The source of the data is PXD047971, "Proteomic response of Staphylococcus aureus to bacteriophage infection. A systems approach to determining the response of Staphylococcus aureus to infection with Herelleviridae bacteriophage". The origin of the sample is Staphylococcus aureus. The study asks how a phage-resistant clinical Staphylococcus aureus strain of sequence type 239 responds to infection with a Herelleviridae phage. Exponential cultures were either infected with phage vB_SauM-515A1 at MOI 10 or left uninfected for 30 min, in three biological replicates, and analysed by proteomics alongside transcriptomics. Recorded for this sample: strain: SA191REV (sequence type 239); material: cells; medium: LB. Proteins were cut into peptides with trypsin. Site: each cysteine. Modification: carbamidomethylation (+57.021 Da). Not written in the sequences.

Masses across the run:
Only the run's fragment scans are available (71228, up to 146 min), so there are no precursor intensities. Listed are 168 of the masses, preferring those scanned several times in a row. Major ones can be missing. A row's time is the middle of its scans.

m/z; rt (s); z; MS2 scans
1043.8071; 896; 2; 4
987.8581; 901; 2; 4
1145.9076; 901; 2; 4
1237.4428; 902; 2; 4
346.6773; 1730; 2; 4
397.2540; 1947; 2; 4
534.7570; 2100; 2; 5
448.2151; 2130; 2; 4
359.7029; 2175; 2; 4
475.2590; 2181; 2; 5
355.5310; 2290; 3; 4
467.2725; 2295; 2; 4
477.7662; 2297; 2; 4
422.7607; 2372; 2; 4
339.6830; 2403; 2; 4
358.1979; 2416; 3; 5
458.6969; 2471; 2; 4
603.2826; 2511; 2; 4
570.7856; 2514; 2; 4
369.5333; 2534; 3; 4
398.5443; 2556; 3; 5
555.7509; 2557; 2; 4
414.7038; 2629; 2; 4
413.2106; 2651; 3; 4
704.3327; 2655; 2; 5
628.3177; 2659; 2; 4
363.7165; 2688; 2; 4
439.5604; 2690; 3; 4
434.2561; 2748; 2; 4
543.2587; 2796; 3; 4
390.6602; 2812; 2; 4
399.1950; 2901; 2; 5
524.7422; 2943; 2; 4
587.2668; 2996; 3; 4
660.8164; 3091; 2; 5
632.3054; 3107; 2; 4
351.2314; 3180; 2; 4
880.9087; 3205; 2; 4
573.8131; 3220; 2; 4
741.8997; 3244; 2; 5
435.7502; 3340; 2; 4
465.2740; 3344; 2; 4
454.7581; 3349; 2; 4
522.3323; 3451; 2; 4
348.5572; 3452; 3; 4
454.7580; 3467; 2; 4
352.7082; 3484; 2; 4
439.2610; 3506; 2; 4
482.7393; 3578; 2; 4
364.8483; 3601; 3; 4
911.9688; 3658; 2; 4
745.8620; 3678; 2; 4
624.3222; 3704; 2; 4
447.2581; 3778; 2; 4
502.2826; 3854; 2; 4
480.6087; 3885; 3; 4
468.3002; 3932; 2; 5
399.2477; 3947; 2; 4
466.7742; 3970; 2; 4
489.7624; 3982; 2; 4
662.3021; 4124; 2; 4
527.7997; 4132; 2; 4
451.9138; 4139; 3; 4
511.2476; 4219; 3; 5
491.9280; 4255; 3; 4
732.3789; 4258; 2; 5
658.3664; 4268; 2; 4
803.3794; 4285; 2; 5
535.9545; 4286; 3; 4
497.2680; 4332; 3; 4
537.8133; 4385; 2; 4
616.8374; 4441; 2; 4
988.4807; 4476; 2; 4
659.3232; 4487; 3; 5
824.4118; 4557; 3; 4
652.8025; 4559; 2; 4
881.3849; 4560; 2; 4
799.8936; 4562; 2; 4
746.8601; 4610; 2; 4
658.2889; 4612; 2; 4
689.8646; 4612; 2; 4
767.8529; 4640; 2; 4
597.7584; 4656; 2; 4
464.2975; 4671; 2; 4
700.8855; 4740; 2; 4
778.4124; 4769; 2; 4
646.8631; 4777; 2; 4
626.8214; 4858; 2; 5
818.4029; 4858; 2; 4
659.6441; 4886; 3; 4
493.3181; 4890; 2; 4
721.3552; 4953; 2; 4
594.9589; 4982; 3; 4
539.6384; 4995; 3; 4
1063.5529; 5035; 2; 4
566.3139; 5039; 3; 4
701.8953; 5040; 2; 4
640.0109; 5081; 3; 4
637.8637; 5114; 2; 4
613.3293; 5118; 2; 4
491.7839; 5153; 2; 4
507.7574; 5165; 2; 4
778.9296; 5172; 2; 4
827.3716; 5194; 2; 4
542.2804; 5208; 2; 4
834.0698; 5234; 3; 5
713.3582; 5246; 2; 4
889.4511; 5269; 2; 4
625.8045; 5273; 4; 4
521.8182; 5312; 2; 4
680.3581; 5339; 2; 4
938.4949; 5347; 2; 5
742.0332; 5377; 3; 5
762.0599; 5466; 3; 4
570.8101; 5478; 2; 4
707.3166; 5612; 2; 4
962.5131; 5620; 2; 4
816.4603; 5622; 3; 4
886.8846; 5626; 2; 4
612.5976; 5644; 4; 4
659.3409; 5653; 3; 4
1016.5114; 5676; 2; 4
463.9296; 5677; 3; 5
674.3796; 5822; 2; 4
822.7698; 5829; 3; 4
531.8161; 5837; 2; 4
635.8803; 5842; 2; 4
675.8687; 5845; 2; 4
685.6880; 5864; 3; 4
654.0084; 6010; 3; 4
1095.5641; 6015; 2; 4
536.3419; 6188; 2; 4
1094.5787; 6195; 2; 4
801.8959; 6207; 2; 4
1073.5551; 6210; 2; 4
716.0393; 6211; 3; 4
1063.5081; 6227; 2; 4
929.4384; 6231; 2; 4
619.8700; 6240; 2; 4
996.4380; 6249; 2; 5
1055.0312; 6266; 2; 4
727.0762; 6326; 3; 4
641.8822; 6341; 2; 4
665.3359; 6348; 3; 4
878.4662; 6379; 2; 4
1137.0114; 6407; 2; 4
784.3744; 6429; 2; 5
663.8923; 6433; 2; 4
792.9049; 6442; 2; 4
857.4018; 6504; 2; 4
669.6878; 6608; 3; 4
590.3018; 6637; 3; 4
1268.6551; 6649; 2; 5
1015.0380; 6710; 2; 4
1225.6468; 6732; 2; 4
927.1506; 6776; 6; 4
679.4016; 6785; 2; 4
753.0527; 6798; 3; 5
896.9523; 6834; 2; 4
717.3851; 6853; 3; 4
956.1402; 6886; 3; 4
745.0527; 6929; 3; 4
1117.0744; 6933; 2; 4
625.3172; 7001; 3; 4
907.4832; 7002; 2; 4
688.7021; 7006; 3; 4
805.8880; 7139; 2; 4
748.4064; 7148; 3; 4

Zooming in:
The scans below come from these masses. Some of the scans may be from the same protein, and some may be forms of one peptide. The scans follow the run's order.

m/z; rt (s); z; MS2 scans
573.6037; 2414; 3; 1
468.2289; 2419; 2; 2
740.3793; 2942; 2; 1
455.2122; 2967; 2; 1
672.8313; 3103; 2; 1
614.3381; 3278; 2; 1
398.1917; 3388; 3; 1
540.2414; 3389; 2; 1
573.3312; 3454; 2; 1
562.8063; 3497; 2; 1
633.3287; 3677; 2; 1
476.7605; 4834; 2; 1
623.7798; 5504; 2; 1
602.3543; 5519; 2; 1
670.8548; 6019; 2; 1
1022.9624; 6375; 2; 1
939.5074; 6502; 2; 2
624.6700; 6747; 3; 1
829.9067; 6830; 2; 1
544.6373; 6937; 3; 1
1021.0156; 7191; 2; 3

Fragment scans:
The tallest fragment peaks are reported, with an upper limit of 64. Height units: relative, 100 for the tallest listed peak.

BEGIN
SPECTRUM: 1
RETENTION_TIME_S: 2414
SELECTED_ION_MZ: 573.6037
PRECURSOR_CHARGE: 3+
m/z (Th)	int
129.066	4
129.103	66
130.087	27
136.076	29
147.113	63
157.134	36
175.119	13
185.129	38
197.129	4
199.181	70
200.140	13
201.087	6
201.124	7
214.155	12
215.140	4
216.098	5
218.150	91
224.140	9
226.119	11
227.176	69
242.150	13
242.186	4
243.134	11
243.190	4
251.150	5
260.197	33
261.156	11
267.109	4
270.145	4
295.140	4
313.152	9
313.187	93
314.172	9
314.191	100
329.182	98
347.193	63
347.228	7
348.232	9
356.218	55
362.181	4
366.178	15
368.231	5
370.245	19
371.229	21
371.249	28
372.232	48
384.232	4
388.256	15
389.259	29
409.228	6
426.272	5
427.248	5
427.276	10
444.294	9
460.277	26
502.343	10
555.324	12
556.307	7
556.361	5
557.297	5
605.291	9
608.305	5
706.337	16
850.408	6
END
Interpreted peaks: y1 +K (147.113), y2 +N (261.156), y5 +SQE (605.291), y6 +T (706.337), b3 +VEH (366.178), b5 +IE (608.305), b7 +NQ (850.408), y1-18 (129.103), y1-17 (130.087), a2 (201.124), Imm-Y (136.076)
Possible identities:
* VEHIENQYTSQENK (prob. 90%)
Protein: Cell-division initiation protein (NCTC5664_00171, A0A380DLM3)

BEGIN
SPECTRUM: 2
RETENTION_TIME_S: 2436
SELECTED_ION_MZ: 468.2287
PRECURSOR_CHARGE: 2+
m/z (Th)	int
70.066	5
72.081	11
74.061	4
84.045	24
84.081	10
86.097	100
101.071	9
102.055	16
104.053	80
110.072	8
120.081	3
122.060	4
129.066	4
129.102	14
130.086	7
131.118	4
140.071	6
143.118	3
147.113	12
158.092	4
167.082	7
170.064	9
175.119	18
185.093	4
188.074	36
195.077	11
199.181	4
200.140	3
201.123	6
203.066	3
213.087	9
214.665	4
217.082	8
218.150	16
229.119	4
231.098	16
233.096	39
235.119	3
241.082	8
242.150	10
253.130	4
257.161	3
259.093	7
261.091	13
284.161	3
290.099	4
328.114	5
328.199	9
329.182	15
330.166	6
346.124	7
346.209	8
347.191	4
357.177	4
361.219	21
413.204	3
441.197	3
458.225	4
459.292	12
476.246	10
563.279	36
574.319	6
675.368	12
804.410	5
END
Interpreted peaks: y1 +K (147.113), y2 +A (218.150), y3 +Q (346.209), y4 +I (459.292), y6 +DT (675.368), b2 +EM (261.091), y1-18 (129.102), y1-17 (130.086), y2-18 (200.140), y2-17 (201.123), y3-18 (328.199), y3-17 (329.182), a1 (102.055), a2 (233.096), DT internal (217.082), IQ internal (242.150), DTI internal (330.166), DTIQ internal (458.225), Imm-T (74.061), Imm-E-18 (84.045), Imm-K-17 (84.081), Imm-L/I (86.097), Imm-Q (101.071), Imm-M (104.053)
Possible identities:
* EMDTIQAK (prob. 30%)
* EEISDSVR via the M+1 peak (prob. 25%)
* EMDTQIAK (prob. 15%)

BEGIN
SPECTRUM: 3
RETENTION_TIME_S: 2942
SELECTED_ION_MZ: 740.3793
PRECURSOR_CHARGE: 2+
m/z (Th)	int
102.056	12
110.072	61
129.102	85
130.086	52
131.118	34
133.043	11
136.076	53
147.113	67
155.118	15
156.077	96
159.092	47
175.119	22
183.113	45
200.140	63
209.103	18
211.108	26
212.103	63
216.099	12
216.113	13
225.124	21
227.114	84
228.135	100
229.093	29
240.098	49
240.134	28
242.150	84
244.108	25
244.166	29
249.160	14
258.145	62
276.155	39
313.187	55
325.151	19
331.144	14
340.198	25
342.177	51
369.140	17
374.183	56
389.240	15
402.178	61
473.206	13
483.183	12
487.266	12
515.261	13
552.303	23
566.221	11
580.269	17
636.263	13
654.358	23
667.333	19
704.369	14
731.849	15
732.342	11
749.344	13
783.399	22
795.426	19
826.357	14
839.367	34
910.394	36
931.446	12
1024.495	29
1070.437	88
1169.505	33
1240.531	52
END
Interpreted peaks: y1 +K (147.113), y2 +E (276.155), y3 +I (389.240), y4 +Y (552.303), y5 +D (667.333), y6 +K (795.426), y8 +ND (1024.495), b2 +LN (228.135), b3 +N (342.177), y1-18 (129.102), y1-17 (130.086), y2-18 (258.145), b2-17 (211.108), b3-17 (325.151), a2 (200.140), Imm-E (102.056), Imm-Y (136.076)
Possible identities:
* LNNLNDKDYIEK via the M+1 peak (prob. 99%)
Protein: Cell-division initiation protein (NCTC5664_00171, A0A380DLM3)

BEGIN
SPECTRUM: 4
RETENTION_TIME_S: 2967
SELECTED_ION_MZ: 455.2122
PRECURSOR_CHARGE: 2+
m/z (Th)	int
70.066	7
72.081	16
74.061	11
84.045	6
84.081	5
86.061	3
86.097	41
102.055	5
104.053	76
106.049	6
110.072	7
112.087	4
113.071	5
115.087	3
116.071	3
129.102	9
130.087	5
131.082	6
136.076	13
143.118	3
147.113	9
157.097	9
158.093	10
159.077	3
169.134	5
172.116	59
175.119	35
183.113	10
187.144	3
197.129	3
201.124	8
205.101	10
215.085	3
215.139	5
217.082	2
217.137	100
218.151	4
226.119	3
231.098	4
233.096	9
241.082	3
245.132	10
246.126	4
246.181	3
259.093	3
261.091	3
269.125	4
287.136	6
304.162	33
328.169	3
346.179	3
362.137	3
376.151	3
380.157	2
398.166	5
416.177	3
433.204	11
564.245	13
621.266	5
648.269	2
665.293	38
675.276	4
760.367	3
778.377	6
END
Interpreted peaks: y1 +R (175.119), y2 +E (304.162), y3 +E (433.204), y4 +M (564.245), y5 +T (665.293), y6 +L (778.377), b2 +ML (245.132), b3 +T (346.179), y1-17 (158.093), y2-17 (287.136), y3-17 (416.177), y5-17 (648.269), y6-18 (760.367), b3-18 (328.169), a2 (217.137), LT-28 internal (187.144), LT-18 internal (197.129), TM-28 internal (205.101), TM-18 internal (215.085), LT internal (215.139), EE-28 internal (231.098), TM internal (233.096), EE-18 internal (241.082), EE internal (259.093), ME internal (261.091), TME internal (362.137), Imm-T (74.061), Imm-E-18 (84.045), Imm-L/I (86.097), Imm-E (102.055), Imm-M (104.053), Imm-R-17 (112.087)
Possible identities:
* MLTMEER (prob. 99%)
Protein: Coproheme decarboxylase (chdC, Q99W24)

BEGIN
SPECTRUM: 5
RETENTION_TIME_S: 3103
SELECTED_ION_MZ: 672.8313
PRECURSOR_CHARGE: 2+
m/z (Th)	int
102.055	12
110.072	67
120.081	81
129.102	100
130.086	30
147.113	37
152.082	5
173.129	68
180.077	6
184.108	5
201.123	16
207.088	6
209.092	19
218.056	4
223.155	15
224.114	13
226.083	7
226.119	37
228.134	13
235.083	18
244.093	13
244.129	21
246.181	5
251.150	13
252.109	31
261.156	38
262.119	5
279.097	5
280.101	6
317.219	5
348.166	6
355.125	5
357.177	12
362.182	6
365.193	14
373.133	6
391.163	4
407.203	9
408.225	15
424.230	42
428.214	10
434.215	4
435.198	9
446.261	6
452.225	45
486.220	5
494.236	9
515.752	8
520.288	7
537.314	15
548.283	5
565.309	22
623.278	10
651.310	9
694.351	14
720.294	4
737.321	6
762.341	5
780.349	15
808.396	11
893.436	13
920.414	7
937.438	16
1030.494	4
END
Interpreted peaks: y1 +K (147.113), y2 +N (261.156), y3 +F (408.225), y5 +NE (651.310), y6 +E (780.349), y7 +I (893.436), y8 +H (1030.494), y8^2 (515.752), b2 +SL (201.123), b4 +NH (452.225), b5 +I (565.309), b6 +E (694.351), b7 +N (808.396), b8 +E (937.438), y1-18 (129.102), y1-17 (130.086), y2-17 (244.129), y6-18 (762.341), b4-18 (434.215), b4-17 (435.198), b5-17 (548.283), b8-17 (920.414), a2 (173.129), a4 (424.230), a5 (537.314), HI-28 internal (223.155), NH-28 internal (224.114), EN-18 internal (226.083), LN internal (228.134), EN internal (244.093), HI internal (251.150), NH internal (252.109), FN internal (262.119), ENE-18 internal (355.125), IEN internal (357.177), LNH internal (365.193), ENE internal (373.133), NEF internal (391.163), IENE internal (486.220), NHIE internal (494.236), Imm-E (102.055), Imm-H (110.072), Imm-F (120.081)
Possible identities:
* SLNHIENEFNK (prob. 99%)
Protein: Coproheme decarboxylase (chdC, Q99W24)

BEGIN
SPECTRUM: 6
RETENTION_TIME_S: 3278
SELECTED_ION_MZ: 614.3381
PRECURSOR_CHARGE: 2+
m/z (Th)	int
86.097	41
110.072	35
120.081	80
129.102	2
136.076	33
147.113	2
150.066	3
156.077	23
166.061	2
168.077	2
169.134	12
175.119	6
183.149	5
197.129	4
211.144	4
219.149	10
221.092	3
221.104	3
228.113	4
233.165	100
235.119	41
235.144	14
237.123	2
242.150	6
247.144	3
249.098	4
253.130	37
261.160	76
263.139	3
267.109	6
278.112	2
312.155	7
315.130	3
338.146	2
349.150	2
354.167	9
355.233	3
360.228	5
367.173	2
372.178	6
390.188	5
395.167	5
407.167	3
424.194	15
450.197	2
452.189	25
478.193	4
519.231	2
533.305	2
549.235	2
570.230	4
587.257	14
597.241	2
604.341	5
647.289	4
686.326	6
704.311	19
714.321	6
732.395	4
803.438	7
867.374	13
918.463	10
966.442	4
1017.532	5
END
Interpreted peaks: y1 +R (175.119), y5 (533.305), y6 +A (604.341), y7 +Q (732.395), y8 +A (803.438), y9 +D (918.463), y10 +V (1017.532), b2 +LP (211.144), a2 (183.149), Imm-L/I (86.097)
Possible identities:
* LPVDAQATSAVR (prob. 90%)
Protein: Staphyloferrin A synthetase SfaB (D7S40_09430, A0A641A8P5)

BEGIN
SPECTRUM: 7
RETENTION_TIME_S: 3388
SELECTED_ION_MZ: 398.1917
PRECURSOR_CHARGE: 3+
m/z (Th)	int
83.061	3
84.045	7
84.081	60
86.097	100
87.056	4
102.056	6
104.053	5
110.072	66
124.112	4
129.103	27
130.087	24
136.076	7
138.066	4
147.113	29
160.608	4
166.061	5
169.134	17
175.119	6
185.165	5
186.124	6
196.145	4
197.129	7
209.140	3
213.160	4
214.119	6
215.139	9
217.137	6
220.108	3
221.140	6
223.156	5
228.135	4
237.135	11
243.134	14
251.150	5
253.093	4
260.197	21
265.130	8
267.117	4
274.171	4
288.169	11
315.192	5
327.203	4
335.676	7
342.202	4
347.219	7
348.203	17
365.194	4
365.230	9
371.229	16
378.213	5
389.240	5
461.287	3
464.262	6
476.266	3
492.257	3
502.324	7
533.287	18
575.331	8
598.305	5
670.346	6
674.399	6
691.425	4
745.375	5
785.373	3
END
Interpreted peaks: y1 +R (175.119), y4 +MIG (476.266), y5 +G (533.287), y6 +H (670.346), y6^2 (335.676), y7 +D (785.373), a2 (217.137), Imm-L/I (86.097), Imm-M (104.053), Imm-H (110.072), Imm-Y (136.076)
Possible identities:
* LMYDHGMIGR (prob. 99%)
Protein: Coproheme decarboxylase (chdC, Q99W24)
Likely interfering peptide: KVHINVIEIK (3+), giving y1 (147.113), y2 (260.197), b3 (365.230), y3 (389.240), y4 (502.324), b6 (691.425)

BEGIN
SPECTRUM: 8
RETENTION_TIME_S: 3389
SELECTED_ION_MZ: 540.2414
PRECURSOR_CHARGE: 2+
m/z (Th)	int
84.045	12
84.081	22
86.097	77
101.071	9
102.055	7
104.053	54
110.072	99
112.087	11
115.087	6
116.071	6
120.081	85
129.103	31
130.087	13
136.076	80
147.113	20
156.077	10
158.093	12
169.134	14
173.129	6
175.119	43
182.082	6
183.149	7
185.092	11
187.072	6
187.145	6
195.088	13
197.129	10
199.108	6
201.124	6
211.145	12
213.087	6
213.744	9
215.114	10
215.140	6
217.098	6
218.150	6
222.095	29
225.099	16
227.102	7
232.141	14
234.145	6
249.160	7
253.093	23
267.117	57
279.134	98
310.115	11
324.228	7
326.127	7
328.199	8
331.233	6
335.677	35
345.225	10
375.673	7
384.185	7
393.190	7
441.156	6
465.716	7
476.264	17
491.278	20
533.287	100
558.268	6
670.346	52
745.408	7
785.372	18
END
Compared with scan 7, this peptide measures about 113.09 Da lighter. The peaks in common include scan 7's y1, y4, y5, y6, y6^2 and y7.
Interpreted peaks: y1 +R (175.119), y2 +G (232.141), y3 +I (345.225), y4 +M (476.264), y5 +G (533.287), y6 +H (670.346), y6^2 (335.677), y7 +D (785.372), y7^2 (393.190), y1-17 (158.093), y2-17 (215.114), y3-17 (328.199), y7-18^2 (384.185), y8-18^2 (465.716), a2 (267.117), HG internal (195.088), DH-28 internal (225.099), DH internal (253.093), DHG internal (310.115), HGM internal (326.127), DHGM internal (441.156), Imm-L/I (86.097), Imm-M (104.053), Imm-H (110.072), Imm-R-17 (112.087), Imm-Y (136.076)
Possible identities:
* MYDHGMIGR (prob. 99%)
Protein: Coproheme decarboxylase (chdC, Q99W24)

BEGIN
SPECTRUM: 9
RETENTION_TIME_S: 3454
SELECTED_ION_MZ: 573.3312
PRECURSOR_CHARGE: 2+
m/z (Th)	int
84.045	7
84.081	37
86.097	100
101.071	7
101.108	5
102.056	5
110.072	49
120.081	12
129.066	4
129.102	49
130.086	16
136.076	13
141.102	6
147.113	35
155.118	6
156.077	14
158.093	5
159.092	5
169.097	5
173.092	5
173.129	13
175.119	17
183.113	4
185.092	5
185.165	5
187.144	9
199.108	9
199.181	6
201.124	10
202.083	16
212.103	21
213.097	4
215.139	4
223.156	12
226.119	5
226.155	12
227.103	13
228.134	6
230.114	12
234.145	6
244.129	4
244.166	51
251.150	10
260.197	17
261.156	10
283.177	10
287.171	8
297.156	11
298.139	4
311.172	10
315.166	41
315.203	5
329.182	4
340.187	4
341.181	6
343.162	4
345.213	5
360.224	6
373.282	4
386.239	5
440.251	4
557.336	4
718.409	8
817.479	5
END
Interpreted peaks: y1 +K (147.113), y2 +N (261.156), y3 +V (360.224), y7 (718.409), y8 +V (817.479), b2 +GA (129.066), b3 +T (230.114), b4 +V (329.182), y1-18 (129.102), y1-17 (130.086), y2-17 (244.129), b3-18 (212.103), b4-18 (311.172), a2 (101.071), Imm-K-17 (84.081), Imm-L/I (86.097), Imm-K (101.108)
Possible identities:
* GATVVSASLVNK (prob. 99%)
Protein: Staphyloferrin A synthetase SfaB (D7S40_09430, A0A641A8P5)

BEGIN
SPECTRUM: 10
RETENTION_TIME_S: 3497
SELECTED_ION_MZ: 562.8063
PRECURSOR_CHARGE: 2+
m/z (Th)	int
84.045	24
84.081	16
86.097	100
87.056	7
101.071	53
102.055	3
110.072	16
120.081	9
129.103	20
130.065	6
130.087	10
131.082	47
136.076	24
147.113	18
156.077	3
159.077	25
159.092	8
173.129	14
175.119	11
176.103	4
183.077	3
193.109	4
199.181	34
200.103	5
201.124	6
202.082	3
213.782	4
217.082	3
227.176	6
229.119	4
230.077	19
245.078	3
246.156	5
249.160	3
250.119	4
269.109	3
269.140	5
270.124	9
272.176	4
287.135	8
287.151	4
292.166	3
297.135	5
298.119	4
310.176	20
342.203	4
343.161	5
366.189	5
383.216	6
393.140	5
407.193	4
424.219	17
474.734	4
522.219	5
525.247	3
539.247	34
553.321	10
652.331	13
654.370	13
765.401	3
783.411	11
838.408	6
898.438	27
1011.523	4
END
Interpreted peaks: y1 +R (175.119), y4 +LQH (553.321), y5 +T (654.370), y6 +E (783.411), y8 +DL (1011.523), b2 +ID (229.119), b3 +L (342.203), y6-18 (765.401), a2 (201.124), Imm-E-18 (84.045), Imm-L/I (86.097), Imm-Q (101.071), Imm-E (102.055), Imm-H (110.072)
Possible identities:
* IDLETLQHR (prob. 85%)
Protein: Staphyloferrin A synthetase SfaB (D7S40_09430, A0A641A8P5)

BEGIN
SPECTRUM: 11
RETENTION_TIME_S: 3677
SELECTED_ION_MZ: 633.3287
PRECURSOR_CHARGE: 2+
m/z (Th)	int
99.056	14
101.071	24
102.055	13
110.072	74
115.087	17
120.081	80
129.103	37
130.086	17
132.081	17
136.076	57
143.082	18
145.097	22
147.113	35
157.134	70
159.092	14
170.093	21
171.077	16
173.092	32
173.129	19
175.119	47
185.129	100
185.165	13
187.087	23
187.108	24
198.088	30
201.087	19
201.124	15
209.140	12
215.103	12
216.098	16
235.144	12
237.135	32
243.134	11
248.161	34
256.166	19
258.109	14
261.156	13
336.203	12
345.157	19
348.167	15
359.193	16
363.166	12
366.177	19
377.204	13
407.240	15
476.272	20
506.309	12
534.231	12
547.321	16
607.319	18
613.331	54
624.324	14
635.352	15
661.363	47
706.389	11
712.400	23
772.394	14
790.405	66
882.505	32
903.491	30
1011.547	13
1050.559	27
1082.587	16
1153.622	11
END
Interpreted peaks: y1 +R (175.119), y5 (547.321), y6 +N (661.363), y7 +E (790.405), y8 +L (903.491), y9 +F (1050.559), b2 +QS (216.098), b3 +F (363.166), y7-18 (772.394), b2-18 (198.088), b3-18 (345.157), a1 (101.071), precursor-18^2 (624.324), Imm-E (102.055), Imm-F (120.081)
Possible identities:
* QSFLENTATVR (prob. 99%)
Protein: Coproheme decarboxylase (chdC, Q99W24)

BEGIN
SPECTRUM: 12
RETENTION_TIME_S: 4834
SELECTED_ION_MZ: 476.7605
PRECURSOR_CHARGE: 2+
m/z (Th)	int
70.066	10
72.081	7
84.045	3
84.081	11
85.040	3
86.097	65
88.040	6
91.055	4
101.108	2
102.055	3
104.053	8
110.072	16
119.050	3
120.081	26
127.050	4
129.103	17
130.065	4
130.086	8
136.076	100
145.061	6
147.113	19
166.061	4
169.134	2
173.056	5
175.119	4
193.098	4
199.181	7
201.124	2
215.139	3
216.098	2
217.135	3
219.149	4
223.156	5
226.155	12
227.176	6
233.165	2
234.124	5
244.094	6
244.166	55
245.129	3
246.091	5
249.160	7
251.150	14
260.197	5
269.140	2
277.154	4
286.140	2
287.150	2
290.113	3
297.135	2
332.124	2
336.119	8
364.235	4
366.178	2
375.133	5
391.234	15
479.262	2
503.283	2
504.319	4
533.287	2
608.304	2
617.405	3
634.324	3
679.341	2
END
Interpreted peaks: y1 +K (147.113), y2 +P (244.166), y3 +F (391.234), y4 +I (504.319), y5 +I (617.405), b2 +DG (173.056), b3 +Y (336.119), y1-18 (129.103), y1-17 (130.086), y2-18 (226.155), a1 (88.040), a2 (145.061), II-28 internal (199.181), FP-28 internal (217.135), II internal (227.176), FP internal (245.129), YI-28 internal (249.160), YI internal (277.154), Imm-P (70.066), Imm-K-17 (84.081), Imm-L/I (86.097), Imm-K (101.108), Imm-F (120.081), Imm-Y (136.076)
Possible identities:
* DGYIIFPK (prob. 99%)
Protein: TM2 domain-containing protein (E1948_04960, A0AAE6EZI1)
Likely interfering peptide: LHIDEALMNELK (3+), giving b2 (251.150), y2 (260.197), b3 (364.235), b4 (479.262), y4 (503.283), b5 (608.304), y5 (634.324), b6 (679.341)

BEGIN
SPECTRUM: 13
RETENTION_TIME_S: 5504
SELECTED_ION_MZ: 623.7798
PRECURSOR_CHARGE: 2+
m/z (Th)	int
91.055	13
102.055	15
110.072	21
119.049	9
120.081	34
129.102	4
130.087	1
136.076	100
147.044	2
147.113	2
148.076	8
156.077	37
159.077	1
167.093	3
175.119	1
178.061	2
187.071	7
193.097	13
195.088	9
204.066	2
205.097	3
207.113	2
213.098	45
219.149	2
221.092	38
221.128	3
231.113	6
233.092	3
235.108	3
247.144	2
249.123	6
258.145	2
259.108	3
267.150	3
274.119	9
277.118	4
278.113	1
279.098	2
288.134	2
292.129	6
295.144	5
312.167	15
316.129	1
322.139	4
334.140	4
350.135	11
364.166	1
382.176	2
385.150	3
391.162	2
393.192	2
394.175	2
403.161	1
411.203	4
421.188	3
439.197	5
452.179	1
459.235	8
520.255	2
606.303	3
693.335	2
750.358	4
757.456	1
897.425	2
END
Interpreted peaks: y1 +H (156.077), y2 +G (213.098), y3 +V (312.167), y4 +F (459.235), y5 +F (606.303), y6 +S (693.335), y7 +G (750.358), y8 +F (897.425), b2 +YG (221.092), b3 +E (350.135), y2-18 (195.088), a2 (193.097), a3 (322.139), GE-28 internal (159.077), GE internal (187.071), FG internal (205.097), SF-28 internal (207.113), FV-28 internal (219.149), SF internal (235.108), FV internal (247.144), EF-28 internal (249.123), EF-18 internal (259.108), FF-28 internal (267.150), FGS-18 internal (274.119), EF internal (277.118), FGS internal (292.129), FF internal (295.144), GEF-18 internal (316.129), GEF internal (334.140), SFF-18 internal (364.166), SFF internal (382.176), GEFG internal (391.162), FGSF internal (439.197), Imm-E (102.055), Imm-H (110.072), Imm-F (120.081), Imm-Y (136.076)
Possible identities:
* YGEFGSFFVGH (prob. 99%)
Protein: Coproheme decarboxylase (chdC, Q99W24)

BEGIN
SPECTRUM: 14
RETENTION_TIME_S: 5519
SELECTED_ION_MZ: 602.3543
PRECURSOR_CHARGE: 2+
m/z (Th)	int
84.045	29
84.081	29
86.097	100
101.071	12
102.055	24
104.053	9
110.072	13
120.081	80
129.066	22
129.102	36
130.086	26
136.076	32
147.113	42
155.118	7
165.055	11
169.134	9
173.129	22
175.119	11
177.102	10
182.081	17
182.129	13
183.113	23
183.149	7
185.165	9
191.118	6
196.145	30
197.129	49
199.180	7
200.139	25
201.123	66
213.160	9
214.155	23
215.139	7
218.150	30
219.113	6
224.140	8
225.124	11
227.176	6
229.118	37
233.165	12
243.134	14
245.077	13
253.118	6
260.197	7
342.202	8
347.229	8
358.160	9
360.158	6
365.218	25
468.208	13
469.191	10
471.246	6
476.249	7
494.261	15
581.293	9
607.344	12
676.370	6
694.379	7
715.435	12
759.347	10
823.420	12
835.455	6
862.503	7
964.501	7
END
Interpreted peaks: y1 +K (147.113), y3 +TV (347.229), y7 (715.435), y8 +F (862.503), b2 +DI (229.118), b3 +L (342.202), y1-18 (129.102), y1-17 (130.086), a2 (201.123), Imm-K-17 (84.081), Imm-L/I (86.097), Imm-F (120.081)
Possible identities:
* DILFGPTITVK (prob. 70%)
Protein: Staphyloferrin A synthetase SfaB (D7S40_09430, A0A641A8P5), if the peptide is right
Likely interfering peptide: QIEDLLEFAK (2+), giving y2 (218.150), y3 (365.218), y4 (494.261), y5 (607.344), y7 (835.455), y8 (964.501)

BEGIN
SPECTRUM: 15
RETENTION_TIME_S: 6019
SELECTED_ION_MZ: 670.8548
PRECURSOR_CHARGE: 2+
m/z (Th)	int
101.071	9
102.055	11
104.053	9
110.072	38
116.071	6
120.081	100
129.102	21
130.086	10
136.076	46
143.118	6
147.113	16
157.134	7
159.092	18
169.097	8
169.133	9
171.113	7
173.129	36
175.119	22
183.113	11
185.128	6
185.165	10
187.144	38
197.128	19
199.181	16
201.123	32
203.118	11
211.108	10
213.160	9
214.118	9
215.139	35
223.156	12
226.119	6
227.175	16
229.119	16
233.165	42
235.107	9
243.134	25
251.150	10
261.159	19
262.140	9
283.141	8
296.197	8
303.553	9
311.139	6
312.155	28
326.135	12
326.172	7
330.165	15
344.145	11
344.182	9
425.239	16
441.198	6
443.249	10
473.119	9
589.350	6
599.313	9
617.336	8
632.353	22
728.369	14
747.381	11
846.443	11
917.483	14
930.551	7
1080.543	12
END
Interpreted peaks: y1 +R (175.119), y5 (632.353), y6 +D (747.381), y7 +V (846.443), y8 +A (917.483), y9 +Y (1080.543), b2 +LF (261.159), a2 (233.165), Imm-F (120.081), Imm-Y (136.076), Imm-W (159.092)
Possible identities:
* LFYAVDWASLR (prob. 90%)
Protein: Coproheme decarboxylase (chdC, Q99W24)

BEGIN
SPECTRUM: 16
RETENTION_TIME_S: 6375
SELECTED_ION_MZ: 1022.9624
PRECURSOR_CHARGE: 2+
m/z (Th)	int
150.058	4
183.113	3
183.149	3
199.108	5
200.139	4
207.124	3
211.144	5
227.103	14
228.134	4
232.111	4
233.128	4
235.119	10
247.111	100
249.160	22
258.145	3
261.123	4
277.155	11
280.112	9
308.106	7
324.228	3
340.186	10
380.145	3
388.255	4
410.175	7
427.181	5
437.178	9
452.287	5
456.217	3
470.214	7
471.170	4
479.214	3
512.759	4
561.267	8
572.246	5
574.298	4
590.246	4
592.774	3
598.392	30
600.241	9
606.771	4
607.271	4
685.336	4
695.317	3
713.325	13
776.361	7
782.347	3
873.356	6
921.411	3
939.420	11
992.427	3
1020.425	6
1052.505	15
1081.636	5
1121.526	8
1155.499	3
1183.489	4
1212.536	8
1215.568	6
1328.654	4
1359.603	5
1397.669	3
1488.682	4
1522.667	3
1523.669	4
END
Interpreted peaks: y1 +M (150.058), y2 +P (247.111), y3 +Y (410.175), b2 +LY (277.155), b9 (1052.505), b10 +Y (1215.568), b11 +I (1328.654), b12 +C (1488.682), a2 (249.160), PEL internal (340.186), PHSD internal (437.178), CFY internal (471.170), SDYI internal (479.214), PELPH internal (574.298), PHSDY internal (600.241), PHSDYI internal (713.325)
Possible identities:
* LYPELPHSDYICFYPM (prob. 99%)
Protein: Coproheme decarboxylase (chdC, Q99W24)

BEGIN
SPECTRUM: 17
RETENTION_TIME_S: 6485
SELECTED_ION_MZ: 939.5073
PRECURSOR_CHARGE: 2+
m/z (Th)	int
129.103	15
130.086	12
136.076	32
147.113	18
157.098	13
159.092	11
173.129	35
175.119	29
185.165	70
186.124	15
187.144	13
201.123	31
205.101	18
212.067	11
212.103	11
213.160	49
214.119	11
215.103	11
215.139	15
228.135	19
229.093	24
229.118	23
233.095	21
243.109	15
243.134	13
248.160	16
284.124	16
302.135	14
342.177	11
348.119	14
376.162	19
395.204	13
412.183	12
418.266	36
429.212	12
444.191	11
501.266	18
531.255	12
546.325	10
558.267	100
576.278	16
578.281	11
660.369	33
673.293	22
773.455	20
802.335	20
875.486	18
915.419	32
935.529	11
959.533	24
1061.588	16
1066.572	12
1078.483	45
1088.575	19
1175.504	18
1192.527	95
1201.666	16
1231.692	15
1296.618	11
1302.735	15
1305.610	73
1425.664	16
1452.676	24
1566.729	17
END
Interpreted peaks: y1 +K (147.113), y2 +T (248.160), y4 +GI (418.266), y5 +Q (546.325), y6 +N (660.369), y7 +L (773.455), y8 +W (959.533), y9 +E (1088.575), y10 +L (1201.666), b2 +VI (213.160), y1-18 (129.103), y1-17 (130.086), a2 (185.165), VDS-18 internal (284.124), VDS internal (302.135), LEW internal (429.212), Imm-Y (136.076), Imm-W (159.092)
Possible identities:
* VIVDSYLEWLNQGITK (prob. 99%)
Protein: Staphyloferrin A synthetase SfaB (D7S40_09430, A0A641A8P5)
Likely interfering peptide: TMATGIAGLSVAADSLSAIK (2+), giving b2 (233.095), y9 (875.486), y11 (1061.588), y13 (1231.692), y14 (1302.735)

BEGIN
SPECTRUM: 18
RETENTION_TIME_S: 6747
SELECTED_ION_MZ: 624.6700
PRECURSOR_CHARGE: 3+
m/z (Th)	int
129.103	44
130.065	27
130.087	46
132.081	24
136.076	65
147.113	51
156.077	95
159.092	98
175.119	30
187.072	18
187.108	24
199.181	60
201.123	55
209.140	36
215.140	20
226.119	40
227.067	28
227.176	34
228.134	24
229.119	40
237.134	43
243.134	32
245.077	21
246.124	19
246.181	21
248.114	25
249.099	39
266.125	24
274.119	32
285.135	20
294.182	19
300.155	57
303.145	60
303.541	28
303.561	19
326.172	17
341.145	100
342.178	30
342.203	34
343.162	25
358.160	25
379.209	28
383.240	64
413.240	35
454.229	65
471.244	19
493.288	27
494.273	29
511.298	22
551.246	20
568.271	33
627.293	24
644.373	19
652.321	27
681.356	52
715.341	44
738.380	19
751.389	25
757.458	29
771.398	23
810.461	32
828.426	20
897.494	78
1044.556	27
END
Interpreted peaks: y1 +K (147.113), y2 +V (246.181), y3 +H (383.240), y4 +Q (511.298), y6 +WL (810.461), y7 +S (897.494), y8 +F (1044.556), b4 (454.229), b6 +IN (681.356), b7 +F (828.426), y1-18 (129.103), y1-17 (130.087), y4-18 (493.288), y4-17 (494.273), PQD internal (341.145), DIN internal (343.162), LQH internal (379.209), PQDIN internal (568.271), PQDINF internal (715.341), Imm-W (159.092)
Possible identities:
* LPQDINFFSWLQHVK (prob. 90%)
Protein: Staphyloferrin A synthetase SfaB (D7S40_09430, A0A641A8P5)

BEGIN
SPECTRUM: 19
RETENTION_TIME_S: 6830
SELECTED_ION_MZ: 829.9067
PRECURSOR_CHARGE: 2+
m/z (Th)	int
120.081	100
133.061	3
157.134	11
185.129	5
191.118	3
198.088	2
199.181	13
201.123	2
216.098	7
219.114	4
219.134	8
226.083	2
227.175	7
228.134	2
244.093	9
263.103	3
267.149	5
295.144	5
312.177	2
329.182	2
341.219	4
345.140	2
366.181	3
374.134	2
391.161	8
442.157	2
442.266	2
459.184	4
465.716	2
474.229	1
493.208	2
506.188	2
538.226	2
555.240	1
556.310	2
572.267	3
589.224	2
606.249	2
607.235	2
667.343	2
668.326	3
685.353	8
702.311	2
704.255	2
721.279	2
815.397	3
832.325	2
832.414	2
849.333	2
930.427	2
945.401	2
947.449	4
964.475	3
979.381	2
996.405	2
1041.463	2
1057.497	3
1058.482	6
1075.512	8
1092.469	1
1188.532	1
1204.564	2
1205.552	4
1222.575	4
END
Interpreted peaks: y2 +IS (219.134), b2 +LI (227.175), b3 +N (341.219), b4 +T (442.266), b5 +N (556.310), b6 +E (685.353), b7 +F (832.414), b8 +D (947.449), b9 +Q (1075.512), b10 +F (1222.575), y2-18 (201.123), b6-18 (667.343), b6-17 (668.326), b7-17 (815.397), b8-17 (930.427), b9-18 (1057.497), b9-17 (1058.482), b10-18 (1204.564), b10-17 (1205.552), a2 (199.181), AI-28 internal (157.134), AI internal (185.129), FA-28 internal (191.118), NT-18 internal (198.088), NT internal (216.098), FA internal (219.114), NE-18 internal (226.083), IN internal (228.134), NE internal (244.093), FD internal (263.103), FF-28 internal (267.149), FF internal (295.144), INT internal (329.182), TNE internal (345.140), FFA internal (366.181), NEF internal (391.161), NTNE internal (459.184), NEFD internal (506.188), Imm-F (120.081)
Possible identities:
* LINTNEFDQFFAIS (prob. 50%)
* IINTNEFDQFFAIS (prob. 50%)
I/L variants: identical fragment masses.
Protein: Coproheme decarboxylase (chdC, Q99W24)

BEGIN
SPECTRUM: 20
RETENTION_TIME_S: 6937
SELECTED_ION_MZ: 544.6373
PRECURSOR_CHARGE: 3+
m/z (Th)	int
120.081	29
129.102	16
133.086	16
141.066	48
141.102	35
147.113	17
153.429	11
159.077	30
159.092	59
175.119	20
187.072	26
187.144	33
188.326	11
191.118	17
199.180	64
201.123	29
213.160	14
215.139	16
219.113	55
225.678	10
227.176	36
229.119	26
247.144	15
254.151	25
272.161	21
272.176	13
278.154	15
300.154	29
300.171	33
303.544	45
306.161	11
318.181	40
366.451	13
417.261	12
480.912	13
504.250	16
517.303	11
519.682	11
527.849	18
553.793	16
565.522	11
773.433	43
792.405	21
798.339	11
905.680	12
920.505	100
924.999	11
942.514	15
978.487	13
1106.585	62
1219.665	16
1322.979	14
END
Interpreted peaks: y1 +K (147.113), y2 +M (278.154), y4 +PE (504.250), y6 +LR (773.433), y7 +F (920.505), y8 +W (1106.585), y8^2 (553.793), y9 +L (1219.665), b2 +AD (187.072), b3 +L (300.154), y1-18 (129.102), a2 (159.077), a3 (272.161), FLR internal (417.261), Imm-F (120.081), Imm-W (159.092)
Possible identities:
* ADLLLWFLRPEMK (prob. 99%)
Protein: Coproheme decarboxylase (chdC, Q99W24)

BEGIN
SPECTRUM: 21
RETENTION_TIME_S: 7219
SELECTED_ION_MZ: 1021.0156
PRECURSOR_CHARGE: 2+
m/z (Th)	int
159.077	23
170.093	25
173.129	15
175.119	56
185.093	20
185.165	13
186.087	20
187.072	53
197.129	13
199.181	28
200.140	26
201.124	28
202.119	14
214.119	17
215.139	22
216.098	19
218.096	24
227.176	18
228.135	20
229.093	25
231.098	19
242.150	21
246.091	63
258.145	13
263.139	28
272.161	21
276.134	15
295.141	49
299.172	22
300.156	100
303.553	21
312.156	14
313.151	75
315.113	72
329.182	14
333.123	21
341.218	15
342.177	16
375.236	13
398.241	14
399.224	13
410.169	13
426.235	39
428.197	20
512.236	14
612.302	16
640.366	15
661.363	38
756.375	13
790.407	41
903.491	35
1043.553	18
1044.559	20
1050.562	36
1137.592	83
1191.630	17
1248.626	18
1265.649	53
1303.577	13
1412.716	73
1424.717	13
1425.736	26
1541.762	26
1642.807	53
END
Compared with scan 11, this peptide measures about 775.37 Da heavier. Recurring here: scan 11's y1, y6, y7, y8 and y9.
Interpreted peaks: y1 +R (175.119), y3 +TV (375.236), y6 +NTA (661.363), y7 +E (790.407), y8 +L (903.491), y9 +F (1050.562), y10 +S (1137.592), y11 +Q (1265.649), y12 +F (1412.716), y13 +E (1541.762), y14 +T (1642.807), b2 +DA (187.072), b3 +L (300.156), b4 +V (399.224), y11-17 (1248.626), a2 (159.077), a3 (272.161), VT-28 internal (173.129), VT internal (201.124), QS internal (216.098), TE internal (231.098), FQ internal (276.134)
Possible identities:
* DALVTEFQSFLENTATVR (prob. 99%)
Protein: Coproheme decarboxylase (chdC, Q99W24)

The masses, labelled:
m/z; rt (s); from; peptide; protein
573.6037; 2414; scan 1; VEHIENQYTSQENK; Cell-division initiation protein (A0A380DLM3)
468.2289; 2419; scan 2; EMDTIQAK (only a guess); -
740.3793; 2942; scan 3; LNNLNDKDYIEK via the M+1 peak; Cell-division initiation protein (A0A380DLM3)
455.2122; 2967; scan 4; MLTMEER; chdC
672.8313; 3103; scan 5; SLNHIENEFNK; chdC
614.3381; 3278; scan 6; LPVDAQATSAVR; Staphyloferrin A synthetase SfaB (A0A641A8P5)
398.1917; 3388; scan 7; LMYDHGMIGR; chdC
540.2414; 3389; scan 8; MYDHGMIGR; chdC
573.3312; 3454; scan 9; GATVVSASLVNK; Staphyloferrin A synthetase SfaB (A0A641A8P5)
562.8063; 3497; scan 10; IDLETLQHR; Staphyloferrin A synthetase SfaB (A0A641A8P5)
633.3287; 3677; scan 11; QSFLENTATVR; chdC
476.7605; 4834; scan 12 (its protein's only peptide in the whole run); DGYIIFPK; TM2 domain-containing protein (A0AAE6EZI1) (rests on one peptide)
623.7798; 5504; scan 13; YGEFGSFFVGH; chdC
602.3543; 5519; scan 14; DILFGPTITVK (uncertain); Staphyloferrin A synthetase SfaB (A0A641A8P5), if the peptide is right
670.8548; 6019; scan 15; LFYAVDWASLR; chdC
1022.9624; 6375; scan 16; LYPELPHSDYICFYPM; chdC
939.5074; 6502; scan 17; VIVDSYLEWLNQGITK; Staphyloferrin A synthetase SfaB (A0A641A8P5)
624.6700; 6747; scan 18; LPQDINFFSWLQHVK; Staphyloferrin A synthetase SfaB (A0A641A8P5)
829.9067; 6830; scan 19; LINTNEFDQFFAIS (I or L uncertain); chdC
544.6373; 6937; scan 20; ADLLLWFLRPEMK; chdC
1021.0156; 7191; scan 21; DALVTEFQSFLENTATVR; chdC

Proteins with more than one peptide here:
- Scans 1 and 3: 2 peptides of Cell-division initiation protein (NCTC5664_00171, A0A380DLM3). These scans cover residues 23-36 and 105-116 of its 148 residues.
- Scans 4, 5, 7, 8, 11, 13, 15, 16, 19, 20 and 21: 11 peptides of Coproheme decarboxylase (chdC, Q99W24). These scans cover residues 16-26, 34-51, 68-91, 132-147, 159-165, 168-177 and 226-250 of its 250 residues.
- Scans 6, 9, 10, 17 and 18: 5 peptides of Staphyloferrin A synthetase SfaB (D7S40_09430, A0A641A8P5). These scans cover residues 135-149, 302-313, 375-386, 393-408 and 466-474 of its 585 residues. Scan 14 may belong here too.